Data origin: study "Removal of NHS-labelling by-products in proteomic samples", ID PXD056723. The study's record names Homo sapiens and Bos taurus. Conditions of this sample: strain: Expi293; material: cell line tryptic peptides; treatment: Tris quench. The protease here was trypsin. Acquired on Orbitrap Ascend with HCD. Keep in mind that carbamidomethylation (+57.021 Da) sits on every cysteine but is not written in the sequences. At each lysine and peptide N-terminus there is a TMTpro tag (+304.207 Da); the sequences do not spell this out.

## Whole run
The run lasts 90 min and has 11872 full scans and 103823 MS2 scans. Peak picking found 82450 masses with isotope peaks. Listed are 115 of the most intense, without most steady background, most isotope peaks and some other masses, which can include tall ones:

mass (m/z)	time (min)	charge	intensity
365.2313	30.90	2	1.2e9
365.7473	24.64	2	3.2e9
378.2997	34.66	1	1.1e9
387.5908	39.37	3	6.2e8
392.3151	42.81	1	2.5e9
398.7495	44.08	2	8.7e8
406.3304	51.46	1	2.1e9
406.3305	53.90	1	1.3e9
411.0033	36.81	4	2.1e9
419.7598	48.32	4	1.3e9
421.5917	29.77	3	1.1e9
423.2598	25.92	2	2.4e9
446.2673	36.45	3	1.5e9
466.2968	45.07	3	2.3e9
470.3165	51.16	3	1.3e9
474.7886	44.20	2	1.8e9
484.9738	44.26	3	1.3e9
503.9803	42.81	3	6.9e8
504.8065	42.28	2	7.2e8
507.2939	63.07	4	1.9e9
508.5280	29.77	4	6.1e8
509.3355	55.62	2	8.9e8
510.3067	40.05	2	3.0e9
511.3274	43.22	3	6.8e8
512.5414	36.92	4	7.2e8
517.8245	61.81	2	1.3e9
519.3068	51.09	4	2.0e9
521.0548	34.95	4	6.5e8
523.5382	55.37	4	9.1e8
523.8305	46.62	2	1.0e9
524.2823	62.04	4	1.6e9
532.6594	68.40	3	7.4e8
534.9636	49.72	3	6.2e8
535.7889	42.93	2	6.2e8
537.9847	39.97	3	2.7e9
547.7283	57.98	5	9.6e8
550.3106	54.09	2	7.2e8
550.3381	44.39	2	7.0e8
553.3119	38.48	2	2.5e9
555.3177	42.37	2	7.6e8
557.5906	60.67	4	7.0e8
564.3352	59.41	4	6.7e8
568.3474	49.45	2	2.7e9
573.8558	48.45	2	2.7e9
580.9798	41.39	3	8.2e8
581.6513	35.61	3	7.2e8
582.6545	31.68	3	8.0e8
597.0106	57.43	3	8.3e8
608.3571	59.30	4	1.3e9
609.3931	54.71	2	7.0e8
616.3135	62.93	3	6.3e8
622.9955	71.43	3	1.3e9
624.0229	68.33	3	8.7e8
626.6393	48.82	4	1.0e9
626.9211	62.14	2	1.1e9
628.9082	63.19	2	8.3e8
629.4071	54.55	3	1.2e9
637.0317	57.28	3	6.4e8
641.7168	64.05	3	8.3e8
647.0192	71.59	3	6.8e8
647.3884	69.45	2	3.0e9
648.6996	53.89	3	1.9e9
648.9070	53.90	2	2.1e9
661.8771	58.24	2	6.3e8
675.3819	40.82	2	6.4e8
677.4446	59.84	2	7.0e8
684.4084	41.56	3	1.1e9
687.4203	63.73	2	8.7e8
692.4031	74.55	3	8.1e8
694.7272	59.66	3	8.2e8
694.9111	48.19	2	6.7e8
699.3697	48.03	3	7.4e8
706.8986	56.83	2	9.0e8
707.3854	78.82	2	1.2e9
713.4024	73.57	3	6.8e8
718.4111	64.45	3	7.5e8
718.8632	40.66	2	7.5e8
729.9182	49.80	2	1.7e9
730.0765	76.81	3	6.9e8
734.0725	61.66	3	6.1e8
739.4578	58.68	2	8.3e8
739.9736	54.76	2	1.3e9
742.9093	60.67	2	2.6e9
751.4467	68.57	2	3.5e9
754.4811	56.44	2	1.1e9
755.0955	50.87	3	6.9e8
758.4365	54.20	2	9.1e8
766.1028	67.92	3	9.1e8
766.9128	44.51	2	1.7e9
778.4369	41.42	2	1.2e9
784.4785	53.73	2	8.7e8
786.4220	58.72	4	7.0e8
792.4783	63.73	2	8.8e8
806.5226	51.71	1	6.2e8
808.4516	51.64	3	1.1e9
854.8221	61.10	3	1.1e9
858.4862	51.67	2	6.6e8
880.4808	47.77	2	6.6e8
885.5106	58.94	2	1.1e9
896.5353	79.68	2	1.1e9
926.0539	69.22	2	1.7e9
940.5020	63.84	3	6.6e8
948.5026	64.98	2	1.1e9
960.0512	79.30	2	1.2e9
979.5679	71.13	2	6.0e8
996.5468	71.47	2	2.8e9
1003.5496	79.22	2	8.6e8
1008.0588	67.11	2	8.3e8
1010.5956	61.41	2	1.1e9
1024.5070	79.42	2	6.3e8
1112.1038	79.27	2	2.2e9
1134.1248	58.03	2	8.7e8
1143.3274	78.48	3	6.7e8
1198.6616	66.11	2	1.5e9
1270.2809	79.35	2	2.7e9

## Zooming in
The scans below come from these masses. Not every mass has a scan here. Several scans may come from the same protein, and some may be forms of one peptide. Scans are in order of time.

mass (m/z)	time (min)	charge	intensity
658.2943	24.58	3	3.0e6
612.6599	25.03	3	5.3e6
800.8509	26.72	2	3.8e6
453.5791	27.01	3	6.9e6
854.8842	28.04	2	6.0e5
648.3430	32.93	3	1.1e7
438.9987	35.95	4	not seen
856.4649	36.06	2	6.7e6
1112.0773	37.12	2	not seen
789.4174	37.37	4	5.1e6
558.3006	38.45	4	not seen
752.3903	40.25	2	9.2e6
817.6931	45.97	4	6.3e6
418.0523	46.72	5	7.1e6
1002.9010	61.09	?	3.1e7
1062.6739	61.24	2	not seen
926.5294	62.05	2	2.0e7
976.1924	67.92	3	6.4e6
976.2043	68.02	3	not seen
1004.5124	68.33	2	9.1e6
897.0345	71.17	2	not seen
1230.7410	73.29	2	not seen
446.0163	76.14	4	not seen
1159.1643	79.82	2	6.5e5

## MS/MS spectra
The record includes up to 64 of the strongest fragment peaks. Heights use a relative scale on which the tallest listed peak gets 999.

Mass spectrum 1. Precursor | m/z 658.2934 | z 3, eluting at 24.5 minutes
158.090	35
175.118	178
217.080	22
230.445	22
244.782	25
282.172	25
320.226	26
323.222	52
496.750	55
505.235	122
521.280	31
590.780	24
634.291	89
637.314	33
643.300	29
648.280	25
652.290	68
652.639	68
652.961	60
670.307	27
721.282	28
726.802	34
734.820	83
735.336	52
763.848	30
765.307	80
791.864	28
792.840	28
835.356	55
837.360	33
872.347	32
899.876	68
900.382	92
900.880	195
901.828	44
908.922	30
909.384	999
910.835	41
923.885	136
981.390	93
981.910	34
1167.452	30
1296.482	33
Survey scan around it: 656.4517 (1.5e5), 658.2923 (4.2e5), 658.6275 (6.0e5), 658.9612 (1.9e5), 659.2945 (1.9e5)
Suggested sequence: SEREGESEMEGGSER (confidence 0.99)
Labelled peaks: 158.090 y1-NH3 | 175.118 y1 | 496.750 b6^2 | 505.235 y5 | 521.280 b2 | 634.291 y6 | 652.290 parent-H2O^3 | 670.307 b9^2 | 726.802 y13^2 | 734.820 b10^2 | 765.307 y7 | 791.864 b12^2 | 835.356 b13^2 | 899.876 b14^2 | 900.382 b14^2 iso1 | 900.880 b14^2 iso2 | 981.390 y9 | 1167.452 y11 | 1296.482 y12

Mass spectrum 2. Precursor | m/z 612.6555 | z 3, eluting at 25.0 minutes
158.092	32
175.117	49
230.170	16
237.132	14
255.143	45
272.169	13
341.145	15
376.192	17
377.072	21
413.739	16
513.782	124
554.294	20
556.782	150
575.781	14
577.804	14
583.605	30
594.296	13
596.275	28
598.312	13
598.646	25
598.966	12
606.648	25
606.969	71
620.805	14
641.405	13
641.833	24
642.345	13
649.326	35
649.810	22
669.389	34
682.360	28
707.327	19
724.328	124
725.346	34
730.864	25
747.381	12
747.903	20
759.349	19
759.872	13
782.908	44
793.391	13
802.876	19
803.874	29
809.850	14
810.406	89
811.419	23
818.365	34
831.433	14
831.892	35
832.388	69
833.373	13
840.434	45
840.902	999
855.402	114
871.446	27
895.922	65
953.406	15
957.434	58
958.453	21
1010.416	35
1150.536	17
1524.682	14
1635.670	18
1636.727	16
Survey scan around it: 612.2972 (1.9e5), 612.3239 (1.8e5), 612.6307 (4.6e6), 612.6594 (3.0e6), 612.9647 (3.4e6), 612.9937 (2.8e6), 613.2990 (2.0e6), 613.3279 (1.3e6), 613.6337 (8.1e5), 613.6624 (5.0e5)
Suggested sequence: RGPAPQDQAGPGGAPR (confidence 0.90)
Labelled peaks: 158.092 y1-NH3 | 175.117 y1 | 255.143 y2-NH3 | 272.169 y2 | 513.782 b7^2 | 554.294 y6 | 575.781 y12^2 | 577.804 b8^2 | 594.296 y7-NH3 | 606.648 parent-H2O^3 | 641.833 b10^2 | 669.389 b4-NH3 | 682.360 y8 | 747.381 b13^2 | 782.908 b14^2 | 793.391 y9-NH3 | 810.406 y9 | 831.433 b15^2 | 1150.536 y12

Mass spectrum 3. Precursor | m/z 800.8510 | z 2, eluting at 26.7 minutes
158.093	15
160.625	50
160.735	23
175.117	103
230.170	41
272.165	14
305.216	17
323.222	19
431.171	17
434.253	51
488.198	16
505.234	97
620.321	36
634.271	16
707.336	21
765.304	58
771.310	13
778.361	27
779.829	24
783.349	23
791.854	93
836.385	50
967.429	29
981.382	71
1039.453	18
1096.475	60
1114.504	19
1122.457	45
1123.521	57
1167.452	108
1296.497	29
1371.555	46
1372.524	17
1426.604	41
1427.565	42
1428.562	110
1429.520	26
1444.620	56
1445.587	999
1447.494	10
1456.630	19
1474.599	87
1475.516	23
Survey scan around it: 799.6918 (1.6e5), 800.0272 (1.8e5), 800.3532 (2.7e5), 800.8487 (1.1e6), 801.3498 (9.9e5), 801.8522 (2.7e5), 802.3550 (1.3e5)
Against scan 1, the neutral mass is about 372.17 Da lighter. Recurring here: that scan's y1, y5, y7, y9 and y11.
Suggested sequence: EGESEMEGGSER (confidence 0.99)
Labelled peaks: 158.093 y1-NH3 | 175.117 y1 | 434.253 b1 | 488.198 y5-NH3 | 505.234 y5 | 620.321 b3 | 634.271 y6 | 707.336 b4 | 765.304 y7 | 791.854 parent-H2O^2 | 836.385 b5 | 967.429 b6 | 981.382 y9 | 1096.475 b7 | 1167.452 y11 | 1426.604 b11

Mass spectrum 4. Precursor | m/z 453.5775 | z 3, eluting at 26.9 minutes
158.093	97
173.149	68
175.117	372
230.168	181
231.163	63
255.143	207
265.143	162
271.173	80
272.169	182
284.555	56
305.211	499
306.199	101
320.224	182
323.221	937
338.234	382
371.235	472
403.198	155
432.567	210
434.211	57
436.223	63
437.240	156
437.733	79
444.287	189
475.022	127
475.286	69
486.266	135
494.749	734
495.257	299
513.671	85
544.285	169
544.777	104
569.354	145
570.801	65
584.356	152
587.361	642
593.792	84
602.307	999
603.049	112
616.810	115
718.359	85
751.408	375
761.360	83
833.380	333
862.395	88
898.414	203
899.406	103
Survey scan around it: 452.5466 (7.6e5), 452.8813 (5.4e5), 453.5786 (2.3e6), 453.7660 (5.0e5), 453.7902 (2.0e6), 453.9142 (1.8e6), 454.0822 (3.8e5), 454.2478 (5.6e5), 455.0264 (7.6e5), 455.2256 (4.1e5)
Suggested sequence: RPAEDDVPR (confidence 0.99)
Labelled peaks: 158.093 y1-NH3 | 175.117 y1 | 231.163 b1^2 | 255.143 y2-NH3 | 271.173 b2-NH3^2 | 272.169 y2 | 305.211 whole tag | 306.199 b3-H2O^2 | 371.235 y3 | 437.240 b5^2 | 486.266 y4 | 494.749 b6^2 | 544.285 b7^2 | 898.414 y8

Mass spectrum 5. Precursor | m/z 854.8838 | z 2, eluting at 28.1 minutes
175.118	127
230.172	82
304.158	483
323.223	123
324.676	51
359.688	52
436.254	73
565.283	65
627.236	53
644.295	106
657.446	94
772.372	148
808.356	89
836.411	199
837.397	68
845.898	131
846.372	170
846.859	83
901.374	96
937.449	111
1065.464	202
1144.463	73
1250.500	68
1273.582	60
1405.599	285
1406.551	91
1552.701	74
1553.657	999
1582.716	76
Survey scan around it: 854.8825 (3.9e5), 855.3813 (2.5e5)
Suggested sequence: MENEEQPQDER (confidence 0.99)
Labelled peaks: 175.118 y1 | 304.158 y2 | 436.254 b1 | 565.283 b2 | 644.295 y5 | 772.372 y6 | 845.898 parent-H2O^2 | 846.372 parent-NH3^2 | 1065.464 b6 | 1144.463 y9 | 1273.582 b8-NH3 | 1405.599 b9

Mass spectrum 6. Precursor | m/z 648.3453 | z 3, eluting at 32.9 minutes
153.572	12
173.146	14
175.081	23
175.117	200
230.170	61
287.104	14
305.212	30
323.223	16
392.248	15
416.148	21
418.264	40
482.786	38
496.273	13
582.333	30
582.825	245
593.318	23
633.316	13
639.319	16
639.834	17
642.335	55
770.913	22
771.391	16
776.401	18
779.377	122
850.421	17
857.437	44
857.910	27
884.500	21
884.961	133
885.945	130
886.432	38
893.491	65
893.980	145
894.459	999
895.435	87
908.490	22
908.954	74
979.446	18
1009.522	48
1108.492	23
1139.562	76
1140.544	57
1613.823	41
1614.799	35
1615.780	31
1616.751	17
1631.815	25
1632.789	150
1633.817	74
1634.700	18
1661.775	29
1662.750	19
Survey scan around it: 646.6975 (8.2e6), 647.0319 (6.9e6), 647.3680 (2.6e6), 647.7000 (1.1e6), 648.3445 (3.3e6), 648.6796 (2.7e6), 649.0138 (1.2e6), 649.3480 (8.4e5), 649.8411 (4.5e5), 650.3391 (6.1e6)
Suggested sequence: SSNADAEEKLDR (confidence 0.99)
Labelled peaks: 175.117 y1 | 305.212 whole tag | 392.248 b1 | 418.264 y4^2 | 482.786 y5^2 | 582.825 y7^2 | 593.318 b3 | 642.335 parent-H2O^3 | 770.913 b9^2 | 776.401 y11^2 | 779.377 b5 | 850.421 b6 | 884.961 b11^2 | 979.446 b7 | 1108.492 b8

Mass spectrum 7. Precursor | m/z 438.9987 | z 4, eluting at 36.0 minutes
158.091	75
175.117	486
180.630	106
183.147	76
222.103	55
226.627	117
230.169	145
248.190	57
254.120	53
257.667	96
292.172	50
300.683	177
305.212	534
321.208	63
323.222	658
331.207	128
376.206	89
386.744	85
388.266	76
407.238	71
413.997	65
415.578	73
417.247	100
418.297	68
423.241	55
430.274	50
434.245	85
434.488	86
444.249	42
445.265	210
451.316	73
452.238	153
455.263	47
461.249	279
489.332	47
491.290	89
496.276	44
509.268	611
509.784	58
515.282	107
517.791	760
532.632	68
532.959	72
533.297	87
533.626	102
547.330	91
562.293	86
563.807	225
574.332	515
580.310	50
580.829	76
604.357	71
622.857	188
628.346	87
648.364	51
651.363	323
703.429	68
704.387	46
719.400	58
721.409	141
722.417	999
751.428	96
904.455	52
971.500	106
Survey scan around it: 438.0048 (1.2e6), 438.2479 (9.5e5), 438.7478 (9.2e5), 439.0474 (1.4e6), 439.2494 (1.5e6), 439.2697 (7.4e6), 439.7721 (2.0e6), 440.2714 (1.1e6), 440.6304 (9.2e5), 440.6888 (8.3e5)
Suggested sequence: M(ox)GPLINRPHLER (confidence 0.99)
Labelled peaks: 158.091 y1-NH3 | 175.117 y1 | 305.212 whole tag | 415.578 y10^3 | 417.247 y3 | 434.488 parent-H2O^4 | 452.238 b1 | 461.249 y7^2 | 509.268 b2 | 517.791 y8^2 | 574.332 y9^2 | 622.857 y10^2 | 719.400 b4 | 904.455 y7-NH3

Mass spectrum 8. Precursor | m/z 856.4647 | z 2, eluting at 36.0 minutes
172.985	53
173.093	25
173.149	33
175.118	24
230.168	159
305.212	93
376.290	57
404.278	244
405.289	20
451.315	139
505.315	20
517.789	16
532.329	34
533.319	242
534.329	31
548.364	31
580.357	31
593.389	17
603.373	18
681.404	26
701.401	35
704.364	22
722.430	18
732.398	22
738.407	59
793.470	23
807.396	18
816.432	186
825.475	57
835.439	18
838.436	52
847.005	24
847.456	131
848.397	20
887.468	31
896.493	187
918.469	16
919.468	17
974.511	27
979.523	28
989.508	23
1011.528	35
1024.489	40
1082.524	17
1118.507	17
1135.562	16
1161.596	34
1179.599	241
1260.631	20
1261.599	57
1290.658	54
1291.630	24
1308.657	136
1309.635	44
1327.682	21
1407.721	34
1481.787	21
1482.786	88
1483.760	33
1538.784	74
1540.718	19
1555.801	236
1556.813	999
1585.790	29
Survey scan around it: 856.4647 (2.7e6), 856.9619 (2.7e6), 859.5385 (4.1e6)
Suggested sequence: VEPADASGTEK (confidence 0.99)
Labelled peaks: 305.212 whole tag | 376.290 a1 | 404.278 b1 | 451.315 y1 | 533.319 b2 | 580.357 y2 | 681.404 y3 | 701.401 b4 | 816.432 b5 | 847.456 parent-H2O^2 | 887.468 b6 | 896.493 y6 | 974.511 b7 | 1011.528 y7 | 1161.596 y9-H2O | 1179.599 y9 | 1261.599 b10 | 1291.630 y10-NH3 | 1308.657 y10

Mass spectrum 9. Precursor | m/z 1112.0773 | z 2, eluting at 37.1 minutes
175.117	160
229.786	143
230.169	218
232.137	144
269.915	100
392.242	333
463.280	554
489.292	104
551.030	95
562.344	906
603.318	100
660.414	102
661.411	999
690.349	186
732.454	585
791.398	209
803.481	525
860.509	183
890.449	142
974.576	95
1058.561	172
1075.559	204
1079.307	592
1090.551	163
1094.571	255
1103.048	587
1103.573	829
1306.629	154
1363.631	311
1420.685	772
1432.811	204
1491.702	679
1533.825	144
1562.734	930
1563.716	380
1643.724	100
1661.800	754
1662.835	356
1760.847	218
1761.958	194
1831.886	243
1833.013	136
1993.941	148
Suggested sequence: SAVVAAGGGSSGQVTSNGSIGR (confidence 0.99)
Labelled peaks: 175.117 y1 | 232.137 y2 | 392.242 b1 | 463.280 b2 | 562.344 b3 | 603.318 y6 | 661.411 b4 | 690.349 y7 | 732.454 b5 | 791.398 y8 | 803.481 b6 | 860.509 b7 | 890.449 y9 | 974.576 b9 | 1075.559 y11 | 1103.573 parent-NH3^2 | 1306.629 y14 | 1363.631 y15 | 1420.685 y16 | 1491.702 y17 | 1533.825 b15 | 1562.734 y18 | 1661.800 y19 | 1760.847 y20 | 1831.886 y21

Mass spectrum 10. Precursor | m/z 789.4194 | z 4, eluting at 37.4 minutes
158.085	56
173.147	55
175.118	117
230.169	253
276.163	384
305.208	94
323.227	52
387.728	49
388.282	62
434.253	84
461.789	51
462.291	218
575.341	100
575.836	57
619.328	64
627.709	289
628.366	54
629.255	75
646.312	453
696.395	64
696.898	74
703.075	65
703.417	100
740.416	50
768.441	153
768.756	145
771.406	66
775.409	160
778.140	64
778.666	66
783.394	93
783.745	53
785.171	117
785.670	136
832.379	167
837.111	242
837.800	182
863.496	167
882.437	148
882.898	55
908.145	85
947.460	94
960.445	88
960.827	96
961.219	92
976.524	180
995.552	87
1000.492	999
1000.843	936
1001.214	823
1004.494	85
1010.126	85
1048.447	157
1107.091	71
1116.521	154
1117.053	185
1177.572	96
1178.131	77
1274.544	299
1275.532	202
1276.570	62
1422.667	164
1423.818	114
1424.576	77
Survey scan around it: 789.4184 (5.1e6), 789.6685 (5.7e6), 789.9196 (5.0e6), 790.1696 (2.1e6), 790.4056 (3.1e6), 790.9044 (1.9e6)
Suggested sequence: EGKPEIEGKPESEGEPGSETR (confidence 0.99)
Labelled peaks: 175.118 y1 | 276.163 y2 | 434.253 b1 | 462.291 b3^2 | 575.341 b5^2 | 627.709 b9^3 | 629.255 y12-NH3^2 | 646.312 y6 | 696.395 b7^2 | 696.898 b7^2 iso1 | 703.075 b11^3 | 785.171 parent-NH3^4 | 832.379 y8 | 837.111 b15^3 | 882.437 y14^2 | 1048.447 y10 | 1274.544 y12

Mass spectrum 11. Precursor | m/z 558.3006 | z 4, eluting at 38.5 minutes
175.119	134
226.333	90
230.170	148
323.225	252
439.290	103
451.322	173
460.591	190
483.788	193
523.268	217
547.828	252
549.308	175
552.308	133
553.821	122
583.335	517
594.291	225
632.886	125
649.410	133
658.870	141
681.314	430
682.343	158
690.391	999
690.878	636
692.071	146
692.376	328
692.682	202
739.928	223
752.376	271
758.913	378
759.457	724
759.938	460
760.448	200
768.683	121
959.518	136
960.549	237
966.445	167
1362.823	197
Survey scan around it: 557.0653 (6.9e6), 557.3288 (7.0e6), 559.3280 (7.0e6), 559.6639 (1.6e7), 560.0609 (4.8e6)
Suggested sequence: RPLHSAQAVDVASASNFR (confidence 0.99)
Labelled peaks: 175.119 y1 | 460.591 b10^3 | 483.788 b6^2 | 523.268 y4 | 547.828 b7^2 | 583.335 b8^2 | 594.291 y5 | 632.886 b9^2 | 690.391 b10^2 | 739.928 b11^2 | 752.376 y7 | 966.445 y9

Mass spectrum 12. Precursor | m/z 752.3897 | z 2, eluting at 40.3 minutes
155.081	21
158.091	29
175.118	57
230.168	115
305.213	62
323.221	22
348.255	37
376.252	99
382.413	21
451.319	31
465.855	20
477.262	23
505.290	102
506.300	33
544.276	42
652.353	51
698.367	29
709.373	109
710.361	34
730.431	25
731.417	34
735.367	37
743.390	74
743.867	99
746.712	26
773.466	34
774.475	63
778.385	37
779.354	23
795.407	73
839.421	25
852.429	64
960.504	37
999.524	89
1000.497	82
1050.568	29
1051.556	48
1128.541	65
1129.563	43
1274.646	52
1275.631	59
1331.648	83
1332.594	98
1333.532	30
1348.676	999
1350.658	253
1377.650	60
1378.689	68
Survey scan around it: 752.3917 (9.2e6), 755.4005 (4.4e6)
Suggested sequence: AEFGPPGPGAGSR (confidence 0.99)
Labelled peaks: 158.091 y1-NH3 | 175.118 y1 | 305.213 whole tag | 348.255 a1 | 376.252 b1 | 505.290 b2 | 544.276 y6 | 652.353 b3 | 698.367 y8 | 709.373 b4 | 743.390 parent-H2O^2 | 743.867 parent-NH3^2 | 778.385 y9-NH3 | 795.407 y9 | 852.429 y10 | 960.504 b7 | 1128.541 y12

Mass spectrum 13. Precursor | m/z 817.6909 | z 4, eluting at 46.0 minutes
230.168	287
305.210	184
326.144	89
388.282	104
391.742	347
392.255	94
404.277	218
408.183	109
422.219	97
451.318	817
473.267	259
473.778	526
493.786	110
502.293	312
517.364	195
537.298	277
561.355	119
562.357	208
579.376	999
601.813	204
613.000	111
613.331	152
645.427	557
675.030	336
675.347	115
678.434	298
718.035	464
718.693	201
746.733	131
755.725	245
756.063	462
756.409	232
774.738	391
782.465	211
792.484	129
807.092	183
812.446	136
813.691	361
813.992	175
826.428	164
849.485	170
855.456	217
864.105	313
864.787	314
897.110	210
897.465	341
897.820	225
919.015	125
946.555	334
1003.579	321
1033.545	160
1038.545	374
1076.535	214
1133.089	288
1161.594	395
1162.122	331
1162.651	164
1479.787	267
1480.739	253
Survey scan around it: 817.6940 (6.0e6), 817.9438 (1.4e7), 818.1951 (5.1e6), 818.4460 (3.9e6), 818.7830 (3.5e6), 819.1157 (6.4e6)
Suggested sequence: VLQHYQESDKGEELGPGNVQK (confidence 0.99)
Labelled peaks: 305.210 whole tag | 326.144 GPGN internal | 391.742 b4^2 | 404.277 b1 | 451.318 y1 | 473.267 b5^2 | 473.778 y6^2 | 493.786 y7-NH3^2 | 502.293 y7^2 | 517.364 b2 | 537.298 b6^2 | 562.357 y2-NH3 | 579.376 y2 | 601.813 b7^2 | 613.000 b10^3 | 613.331 b10^3 iso1 | 645.427 b3 | 675.030 b12^3 | 678.434 y3 | 718.035 b13^3 | 755.725 b14^3 | 756.063 b14^3 iso1 | 774.738 b15^3 | 782.465 b4 | 792.484 y4 | 807.092 b16^3 | 864.105 b18^3 | 919.015 b10^2 | 946.555 y6 | 1003.579 y7 | 1033.545 y14^2 | 1076.535 b13^2 | 1133.089 b14^2 | 1161.594 b15^2 | 1162.122 y16^2

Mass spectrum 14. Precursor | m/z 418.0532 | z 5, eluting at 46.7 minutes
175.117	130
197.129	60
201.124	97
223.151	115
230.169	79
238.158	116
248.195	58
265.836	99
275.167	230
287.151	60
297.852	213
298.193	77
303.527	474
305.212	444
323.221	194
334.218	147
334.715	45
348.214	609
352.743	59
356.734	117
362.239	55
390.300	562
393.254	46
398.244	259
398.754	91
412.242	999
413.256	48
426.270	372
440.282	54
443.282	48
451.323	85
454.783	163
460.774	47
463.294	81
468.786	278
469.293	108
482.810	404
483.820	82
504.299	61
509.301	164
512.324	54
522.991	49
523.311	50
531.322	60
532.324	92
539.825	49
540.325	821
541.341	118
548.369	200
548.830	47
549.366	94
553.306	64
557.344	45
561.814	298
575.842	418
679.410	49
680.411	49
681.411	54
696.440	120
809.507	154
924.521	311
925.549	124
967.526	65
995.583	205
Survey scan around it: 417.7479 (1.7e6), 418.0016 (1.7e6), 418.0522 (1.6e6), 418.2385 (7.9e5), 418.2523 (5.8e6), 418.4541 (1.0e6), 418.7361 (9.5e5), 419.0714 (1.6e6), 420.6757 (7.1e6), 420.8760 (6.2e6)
Suggested sequence: RPHQIADLFRPK (confidence 0.99)
Labelled peaks: 275.167 b4^3 | 305.212 whole tag | 348.214 b3^2 | 352.743 y3^2 | 412.242 b4^2 | 426.270 y4^2 | 451.323 y1 | 468.786 b5^2 | 482.810 y5^2 | 504.299 b6^2 | 531.322 y6-H2O^2 | 540.325 y6^2 | 541.341 b2-NH3 | 548.369 y2 | 553.306 b7-NH3^2 | 561.814 b7^2 | 575.842 y7^2

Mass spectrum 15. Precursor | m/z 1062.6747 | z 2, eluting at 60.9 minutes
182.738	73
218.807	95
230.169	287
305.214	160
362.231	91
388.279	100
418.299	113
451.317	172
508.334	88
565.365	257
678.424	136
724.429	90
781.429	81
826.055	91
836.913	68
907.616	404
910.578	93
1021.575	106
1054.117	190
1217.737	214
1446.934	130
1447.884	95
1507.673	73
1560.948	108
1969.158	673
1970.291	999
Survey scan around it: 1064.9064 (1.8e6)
Suggested sequence: GIKPVTLELGGK (confidence 0.99)
Labelled peaks: 305.214 whole tag | 362.231 b1 | 451.317 y1 | 508.334 y2 | 565.365 y3 | 907.616 b3 | 1217.737 y9 | 1446.934 b8

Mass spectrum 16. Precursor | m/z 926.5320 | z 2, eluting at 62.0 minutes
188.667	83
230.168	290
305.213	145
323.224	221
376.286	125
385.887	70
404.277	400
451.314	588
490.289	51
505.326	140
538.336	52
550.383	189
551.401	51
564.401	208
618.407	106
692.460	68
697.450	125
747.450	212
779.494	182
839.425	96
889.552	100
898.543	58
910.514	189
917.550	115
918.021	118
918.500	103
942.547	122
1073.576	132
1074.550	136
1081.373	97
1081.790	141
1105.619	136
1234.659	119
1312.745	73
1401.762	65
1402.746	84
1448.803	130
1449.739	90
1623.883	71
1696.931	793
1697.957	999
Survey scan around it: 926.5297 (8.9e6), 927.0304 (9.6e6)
Suggested sequence: VTIEYYSQLK (confidence 0.99)
Labelled peaks: 305.213 whole tag | 376.286 a1 | 404.277 b1 | 451.314 y1 | 505.326 b2 | 564.401 y2 | 618.407 b3 | 692.460 y3 | 747.450 b4 | 779.494 y4 | 910.514 b5 | 917.550 parent-H2O^2 | 918.021 parent-NH3^2 | 942.547 y5 | 1073.576 b6 | 1105.619 y6 | 1234.659 y7 | 1401.762 b9 | 1448.803 y9

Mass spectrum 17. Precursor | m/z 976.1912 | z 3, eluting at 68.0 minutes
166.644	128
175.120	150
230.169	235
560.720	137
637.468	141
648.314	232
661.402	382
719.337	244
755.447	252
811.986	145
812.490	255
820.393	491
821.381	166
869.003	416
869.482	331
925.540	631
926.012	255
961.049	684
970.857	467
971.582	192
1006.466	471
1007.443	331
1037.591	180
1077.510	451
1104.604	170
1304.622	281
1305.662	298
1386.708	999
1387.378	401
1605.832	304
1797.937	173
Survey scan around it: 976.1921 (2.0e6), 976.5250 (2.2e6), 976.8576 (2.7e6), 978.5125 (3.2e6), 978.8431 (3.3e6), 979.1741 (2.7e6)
Suggested sequence: VNEKIETSINLAWTAGSNNTR (confidence 0.99)
Labelled peaks: 175.120 y1 | 648.314 y6 | 661.402 b6^2 | 719.337 y7 | 755.447 b8^2 | 811.986 b9^2 | 812.490 b9^2 iso1 | 820.393 y8 | 869.003 b10^2 | 925.540 b11^2 | 961.049 b12^2 | 1006.466 y9 | 1077.510 y10 | 1304.622 y12

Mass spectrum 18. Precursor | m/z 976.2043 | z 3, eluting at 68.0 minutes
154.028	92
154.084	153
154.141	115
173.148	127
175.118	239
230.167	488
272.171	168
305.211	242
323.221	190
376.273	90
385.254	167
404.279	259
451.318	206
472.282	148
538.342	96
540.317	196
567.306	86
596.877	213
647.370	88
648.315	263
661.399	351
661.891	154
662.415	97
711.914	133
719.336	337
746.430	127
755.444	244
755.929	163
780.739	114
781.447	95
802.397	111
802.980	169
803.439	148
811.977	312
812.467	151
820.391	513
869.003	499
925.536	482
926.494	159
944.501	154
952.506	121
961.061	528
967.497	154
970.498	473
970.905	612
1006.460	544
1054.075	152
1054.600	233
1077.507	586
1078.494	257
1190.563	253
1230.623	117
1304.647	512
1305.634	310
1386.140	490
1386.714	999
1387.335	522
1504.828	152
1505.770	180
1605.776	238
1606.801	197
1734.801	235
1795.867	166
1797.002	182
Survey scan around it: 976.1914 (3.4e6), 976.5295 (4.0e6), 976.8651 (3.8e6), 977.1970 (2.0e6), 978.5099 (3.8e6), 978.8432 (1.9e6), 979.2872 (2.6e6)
The same precursor as scan 17 and at about the same time. Recurring here: scan 17's b12^2, y1, y6, y7, y8, y9, y10 and y12.
Suggested sequence: VNEKIETSINLAWTAGSNNTR (confidence 0.90)
Labelled peaks: 175.118 y1 | 305.211 whole tag | 404.279 b1 | 596.877 b5^2 | 647.370 b3 | 648.315 y6 | 661.399 b6^2 | 711.914 b7^2 | 719.336 y7 | 746.430 b8-H2O^2 | 755.444 b8^2 | 802.980 b9-H2O^2 | 811.977 b9^2 | 820.391 y8 | 869.003 b10^2 | 925.536 b11^2 | 961.061 b12^2 | 1006.460 y9 | 1077.507 y10 | 1304.647 y12 | 1605.776 y15

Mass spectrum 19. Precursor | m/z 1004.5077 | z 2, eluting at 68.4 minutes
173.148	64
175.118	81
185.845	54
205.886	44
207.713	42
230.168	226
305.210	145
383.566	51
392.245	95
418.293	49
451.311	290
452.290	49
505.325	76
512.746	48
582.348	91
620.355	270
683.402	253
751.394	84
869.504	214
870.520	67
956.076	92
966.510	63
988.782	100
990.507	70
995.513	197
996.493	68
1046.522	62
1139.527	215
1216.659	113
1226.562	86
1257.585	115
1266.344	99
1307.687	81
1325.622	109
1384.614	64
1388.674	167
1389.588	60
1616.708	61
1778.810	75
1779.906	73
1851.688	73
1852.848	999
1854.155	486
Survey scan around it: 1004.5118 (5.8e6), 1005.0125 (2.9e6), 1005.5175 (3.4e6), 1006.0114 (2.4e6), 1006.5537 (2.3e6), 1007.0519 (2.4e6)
Suggested sequence: SIDMSWDSVTMK (confidence 0.99)
Labelled peaks: 305.210 whole tag | 392.245 b1 | 451.311 y1 | 505.325 b2 | 582.348 y2 | 620.355 b3 | 683.402 y3 | 751.394 b4 | 869.504 y5 | 966.510 y6-H2O | 995.513 parent-H2O^2 | 1139.527 b7 | 1226.562 b8 | 1325.622 b9 | 1388.674 y9

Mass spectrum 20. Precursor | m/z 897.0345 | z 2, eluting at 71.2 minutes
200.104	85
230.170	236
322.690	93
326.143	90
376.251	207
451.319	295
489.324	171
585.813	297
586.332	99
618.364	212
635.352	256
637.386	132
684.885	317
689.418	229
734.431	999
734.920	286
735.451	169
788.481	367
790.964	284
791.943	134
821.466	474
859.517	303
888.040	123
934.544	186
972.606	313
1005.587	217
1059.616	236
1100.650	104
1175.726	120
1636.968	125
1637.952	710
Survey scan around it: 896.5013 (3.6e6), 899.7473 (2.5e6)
Suggested sequence: AIEAVAISPWK (confidence 0.99)
Labelled peaks: 376.251 b1 | 451.319 y1 | 689.418 b4 | 788.481 b5 | 859.517 b6 | 888.040 parent-H2O^2 | 972.606 b7 | 1005.587 y6 | 1059.616 b8 | 1175.726 y8

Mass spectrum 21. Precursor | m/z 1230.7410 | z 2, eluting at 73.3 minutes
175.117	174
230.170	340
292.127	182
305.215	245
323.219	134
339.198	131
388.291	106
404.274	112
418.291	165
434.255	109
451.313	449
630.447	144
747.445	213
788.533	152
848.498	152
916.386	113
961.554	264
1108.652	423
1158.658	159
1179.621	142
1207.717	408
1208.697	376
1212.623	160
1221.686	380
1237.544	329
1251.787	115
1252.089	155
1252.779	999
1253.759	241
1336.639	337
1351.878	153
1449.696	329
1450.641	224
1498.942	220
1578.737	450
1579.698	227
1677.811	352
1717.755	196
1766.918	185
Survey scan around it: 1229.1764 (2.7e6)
Suggested sequence: LTLDTIFVPNTGKK at M+1 (confidence 0.98)
Labelled peaks: 305.215 whole tag | 418.291 b1 | 451.313 y1 | 747.445 b4 | 848.498 b5 | 1108.652 b7 | 1207.717 b8 | 1252.779 y6 | 1351.878 y7 | 1498.942 y8

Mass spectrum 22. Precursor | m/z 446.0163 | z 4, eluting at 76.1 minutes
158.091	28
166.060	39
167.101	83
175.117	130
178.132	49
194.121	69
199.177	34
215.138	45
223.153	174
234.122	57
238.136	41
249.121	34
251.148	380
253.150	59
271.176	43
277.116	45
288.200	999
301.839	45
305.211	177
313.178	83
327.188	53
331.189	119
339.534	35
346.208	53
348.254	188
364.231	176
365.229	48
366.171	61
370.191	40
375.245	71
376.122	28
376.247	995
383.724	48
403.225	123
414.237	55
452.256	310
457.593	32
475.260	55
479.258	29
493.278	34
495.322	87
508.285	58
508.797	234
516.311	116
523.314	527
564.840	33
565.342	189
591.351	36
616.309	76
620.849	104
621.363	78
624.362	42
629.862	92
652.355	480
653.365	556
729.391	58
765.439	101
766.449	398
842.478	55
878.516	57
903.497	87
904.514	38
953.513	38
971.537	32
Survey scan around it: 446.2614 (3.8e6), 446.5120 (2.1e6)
Suggested sequence: AFELLHLHLDLR (confidence 0.90)
Labelled peaks: 158.091 y1-NH3 | 175.117 y1 | 223.153 LH-CO internal | 249.121 FE-CO internal | 251.148 LH internal | 271.176 y2-NH3 | 277.116 FE internal | 288.200 y2 | 301.839 y7^3 | 305.211 whole tag | 327.188 y5^2 | 339.534 y8^3 | 348.254 a1 | 364.231 LLH internal | 366.171 HLD internal | 376.247 b1 | 383.724 y6^2 | 403.225 y3 | 452.256 y7^2 | 479.258 LHLD internal | 495.322 a2 | 508.797 y8^2 | 516.311 y4 | 523.314 b2 | 564.840 b7^2 | 565.342 y9^2 | 620.849 y10-H2O^2 | 624.362 a3 | 629.862 y10^2 | 652.355 b3 | 653.365 y5 | 765.439 b4 | 766.449 y6 | 878.516 b5 | 903.497 y7

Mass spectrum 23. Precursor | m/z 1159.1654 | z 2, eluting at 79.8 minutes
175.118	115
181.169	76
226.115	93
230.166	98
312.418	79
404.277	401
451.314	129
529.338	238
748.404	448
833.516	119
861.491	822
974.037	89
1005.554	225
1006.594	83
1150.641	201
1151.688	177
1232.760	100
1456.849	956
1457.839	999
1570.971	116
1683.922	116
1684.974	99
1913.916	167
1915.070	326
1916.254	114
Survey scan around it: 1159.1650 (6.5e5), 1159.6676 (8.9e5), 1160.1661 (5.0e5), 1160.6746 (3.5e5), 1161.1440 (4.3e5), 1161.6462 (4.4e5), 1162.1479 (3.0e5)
Suggested sequence: VTENIPQIISFIEGIIAR (confidence 0.90)
Labelled peaks: 175.118 y1 | 226.115 PQ internal | 404.277 b1 | 529.338 y5 | 748.404 b4 | 861.491 b5 | 1005.554 y9 | 1150.641 parent-NH3^2 | 1456.849 y13 | 1683.922 y15

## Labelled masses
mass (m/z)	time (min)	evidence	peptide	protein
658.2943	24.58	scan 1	SEREGESEMEGGSER	TCEAL4
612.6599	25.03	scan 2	RGPAPQDQAGPGGAPR	CLPTM1
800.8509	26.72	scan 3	EGESEMEGGSER	TCEAL4
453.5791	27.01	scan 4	RPAEDDVPR	TCEAL4
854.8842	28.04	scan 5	MENEEQPQDER	TCEAL4
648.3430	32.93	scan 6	SSNADAEEKLDR	PQBP1
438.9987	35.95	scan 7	M(ox)GPLINRPHLER	ALDH9A1
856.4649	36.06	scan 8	VEPADASGTEK	ALDH9A1
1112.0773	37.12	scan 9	SAVVAAGGGSSGQVTSNGSIGR	CLPTM1
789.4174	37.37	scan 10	EGKPEIEGKPESEGEPGSETR	TCEAL4
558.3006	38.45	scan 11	RPLHSAQAVDVASASNFR	RNPEP
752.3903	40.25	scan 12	AEFGPPGPGAGSR	RNPEP
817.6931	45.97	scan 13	VLQHYQESDKGEELGPGNVQK	MTCH2
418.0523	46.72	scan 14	RPHQIADLFRPK	MTARC1
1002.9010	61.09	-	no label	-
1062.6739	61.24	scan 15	GIKPVTLELGGK	ALDH9A1
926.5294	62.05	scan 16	VTIEYYSQLK	ALDH9A1
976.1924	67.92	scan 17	VNEKIETSINLAWTAGSNNTR	VDAC3
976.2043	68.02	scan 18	VNEKIETSINLAWTAGSNNTR	VDAC3
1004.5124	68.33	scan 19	SIDMSWDSVTMK	PUF60
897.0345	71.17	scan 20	AIEAVAISPWK	RNPEP
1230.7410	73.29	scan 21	LTLDTIFVPNTGKK at M+1	VDAC3
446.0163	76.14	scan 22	AFELLHLHLDLR	RNPEP
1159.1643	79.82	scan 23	VTENIPQIISFIEGIIAR	CARS2

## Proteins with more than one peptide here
- Scans 1, 3, 4, 5 and 10: 5 peptides of Transcription elongation factor A protein-like 4 (TCEAL4, Q96EI5). These scans cover residues 18-28, 76-111 and 116-124 of its 215 residues.
- Scans 2 and 9: 2 peptides of Putative lipid scramblase CLPTM1 (CLPTM1, O96005). These scans cover residues 12-33 and 75-90 of its 669 residues.
- Scans 7, 8, 15 and 16: 4 peptides of 4-trimethylaminobutyraldehyde dehydrogenase (ALDH9A1, P49189). These scans cover residues 20-30, 247-258, 327-338 and 472-481 of its 494 residues.
- Scans 11, 12, 20 and 22: 4 peptides of Aminopeptidase B (RNPEP, Q9H4A4). These scans cover residues 15-57 and 521-531 of its 650 residues.
- Scans 17, 18 and 21: 2 peptides of Non-selective voltage-gated ion channel VDAC3 (VDAC3, Q9Y277). These scans cover residues 97-110 and 198-218 of its 283 residues.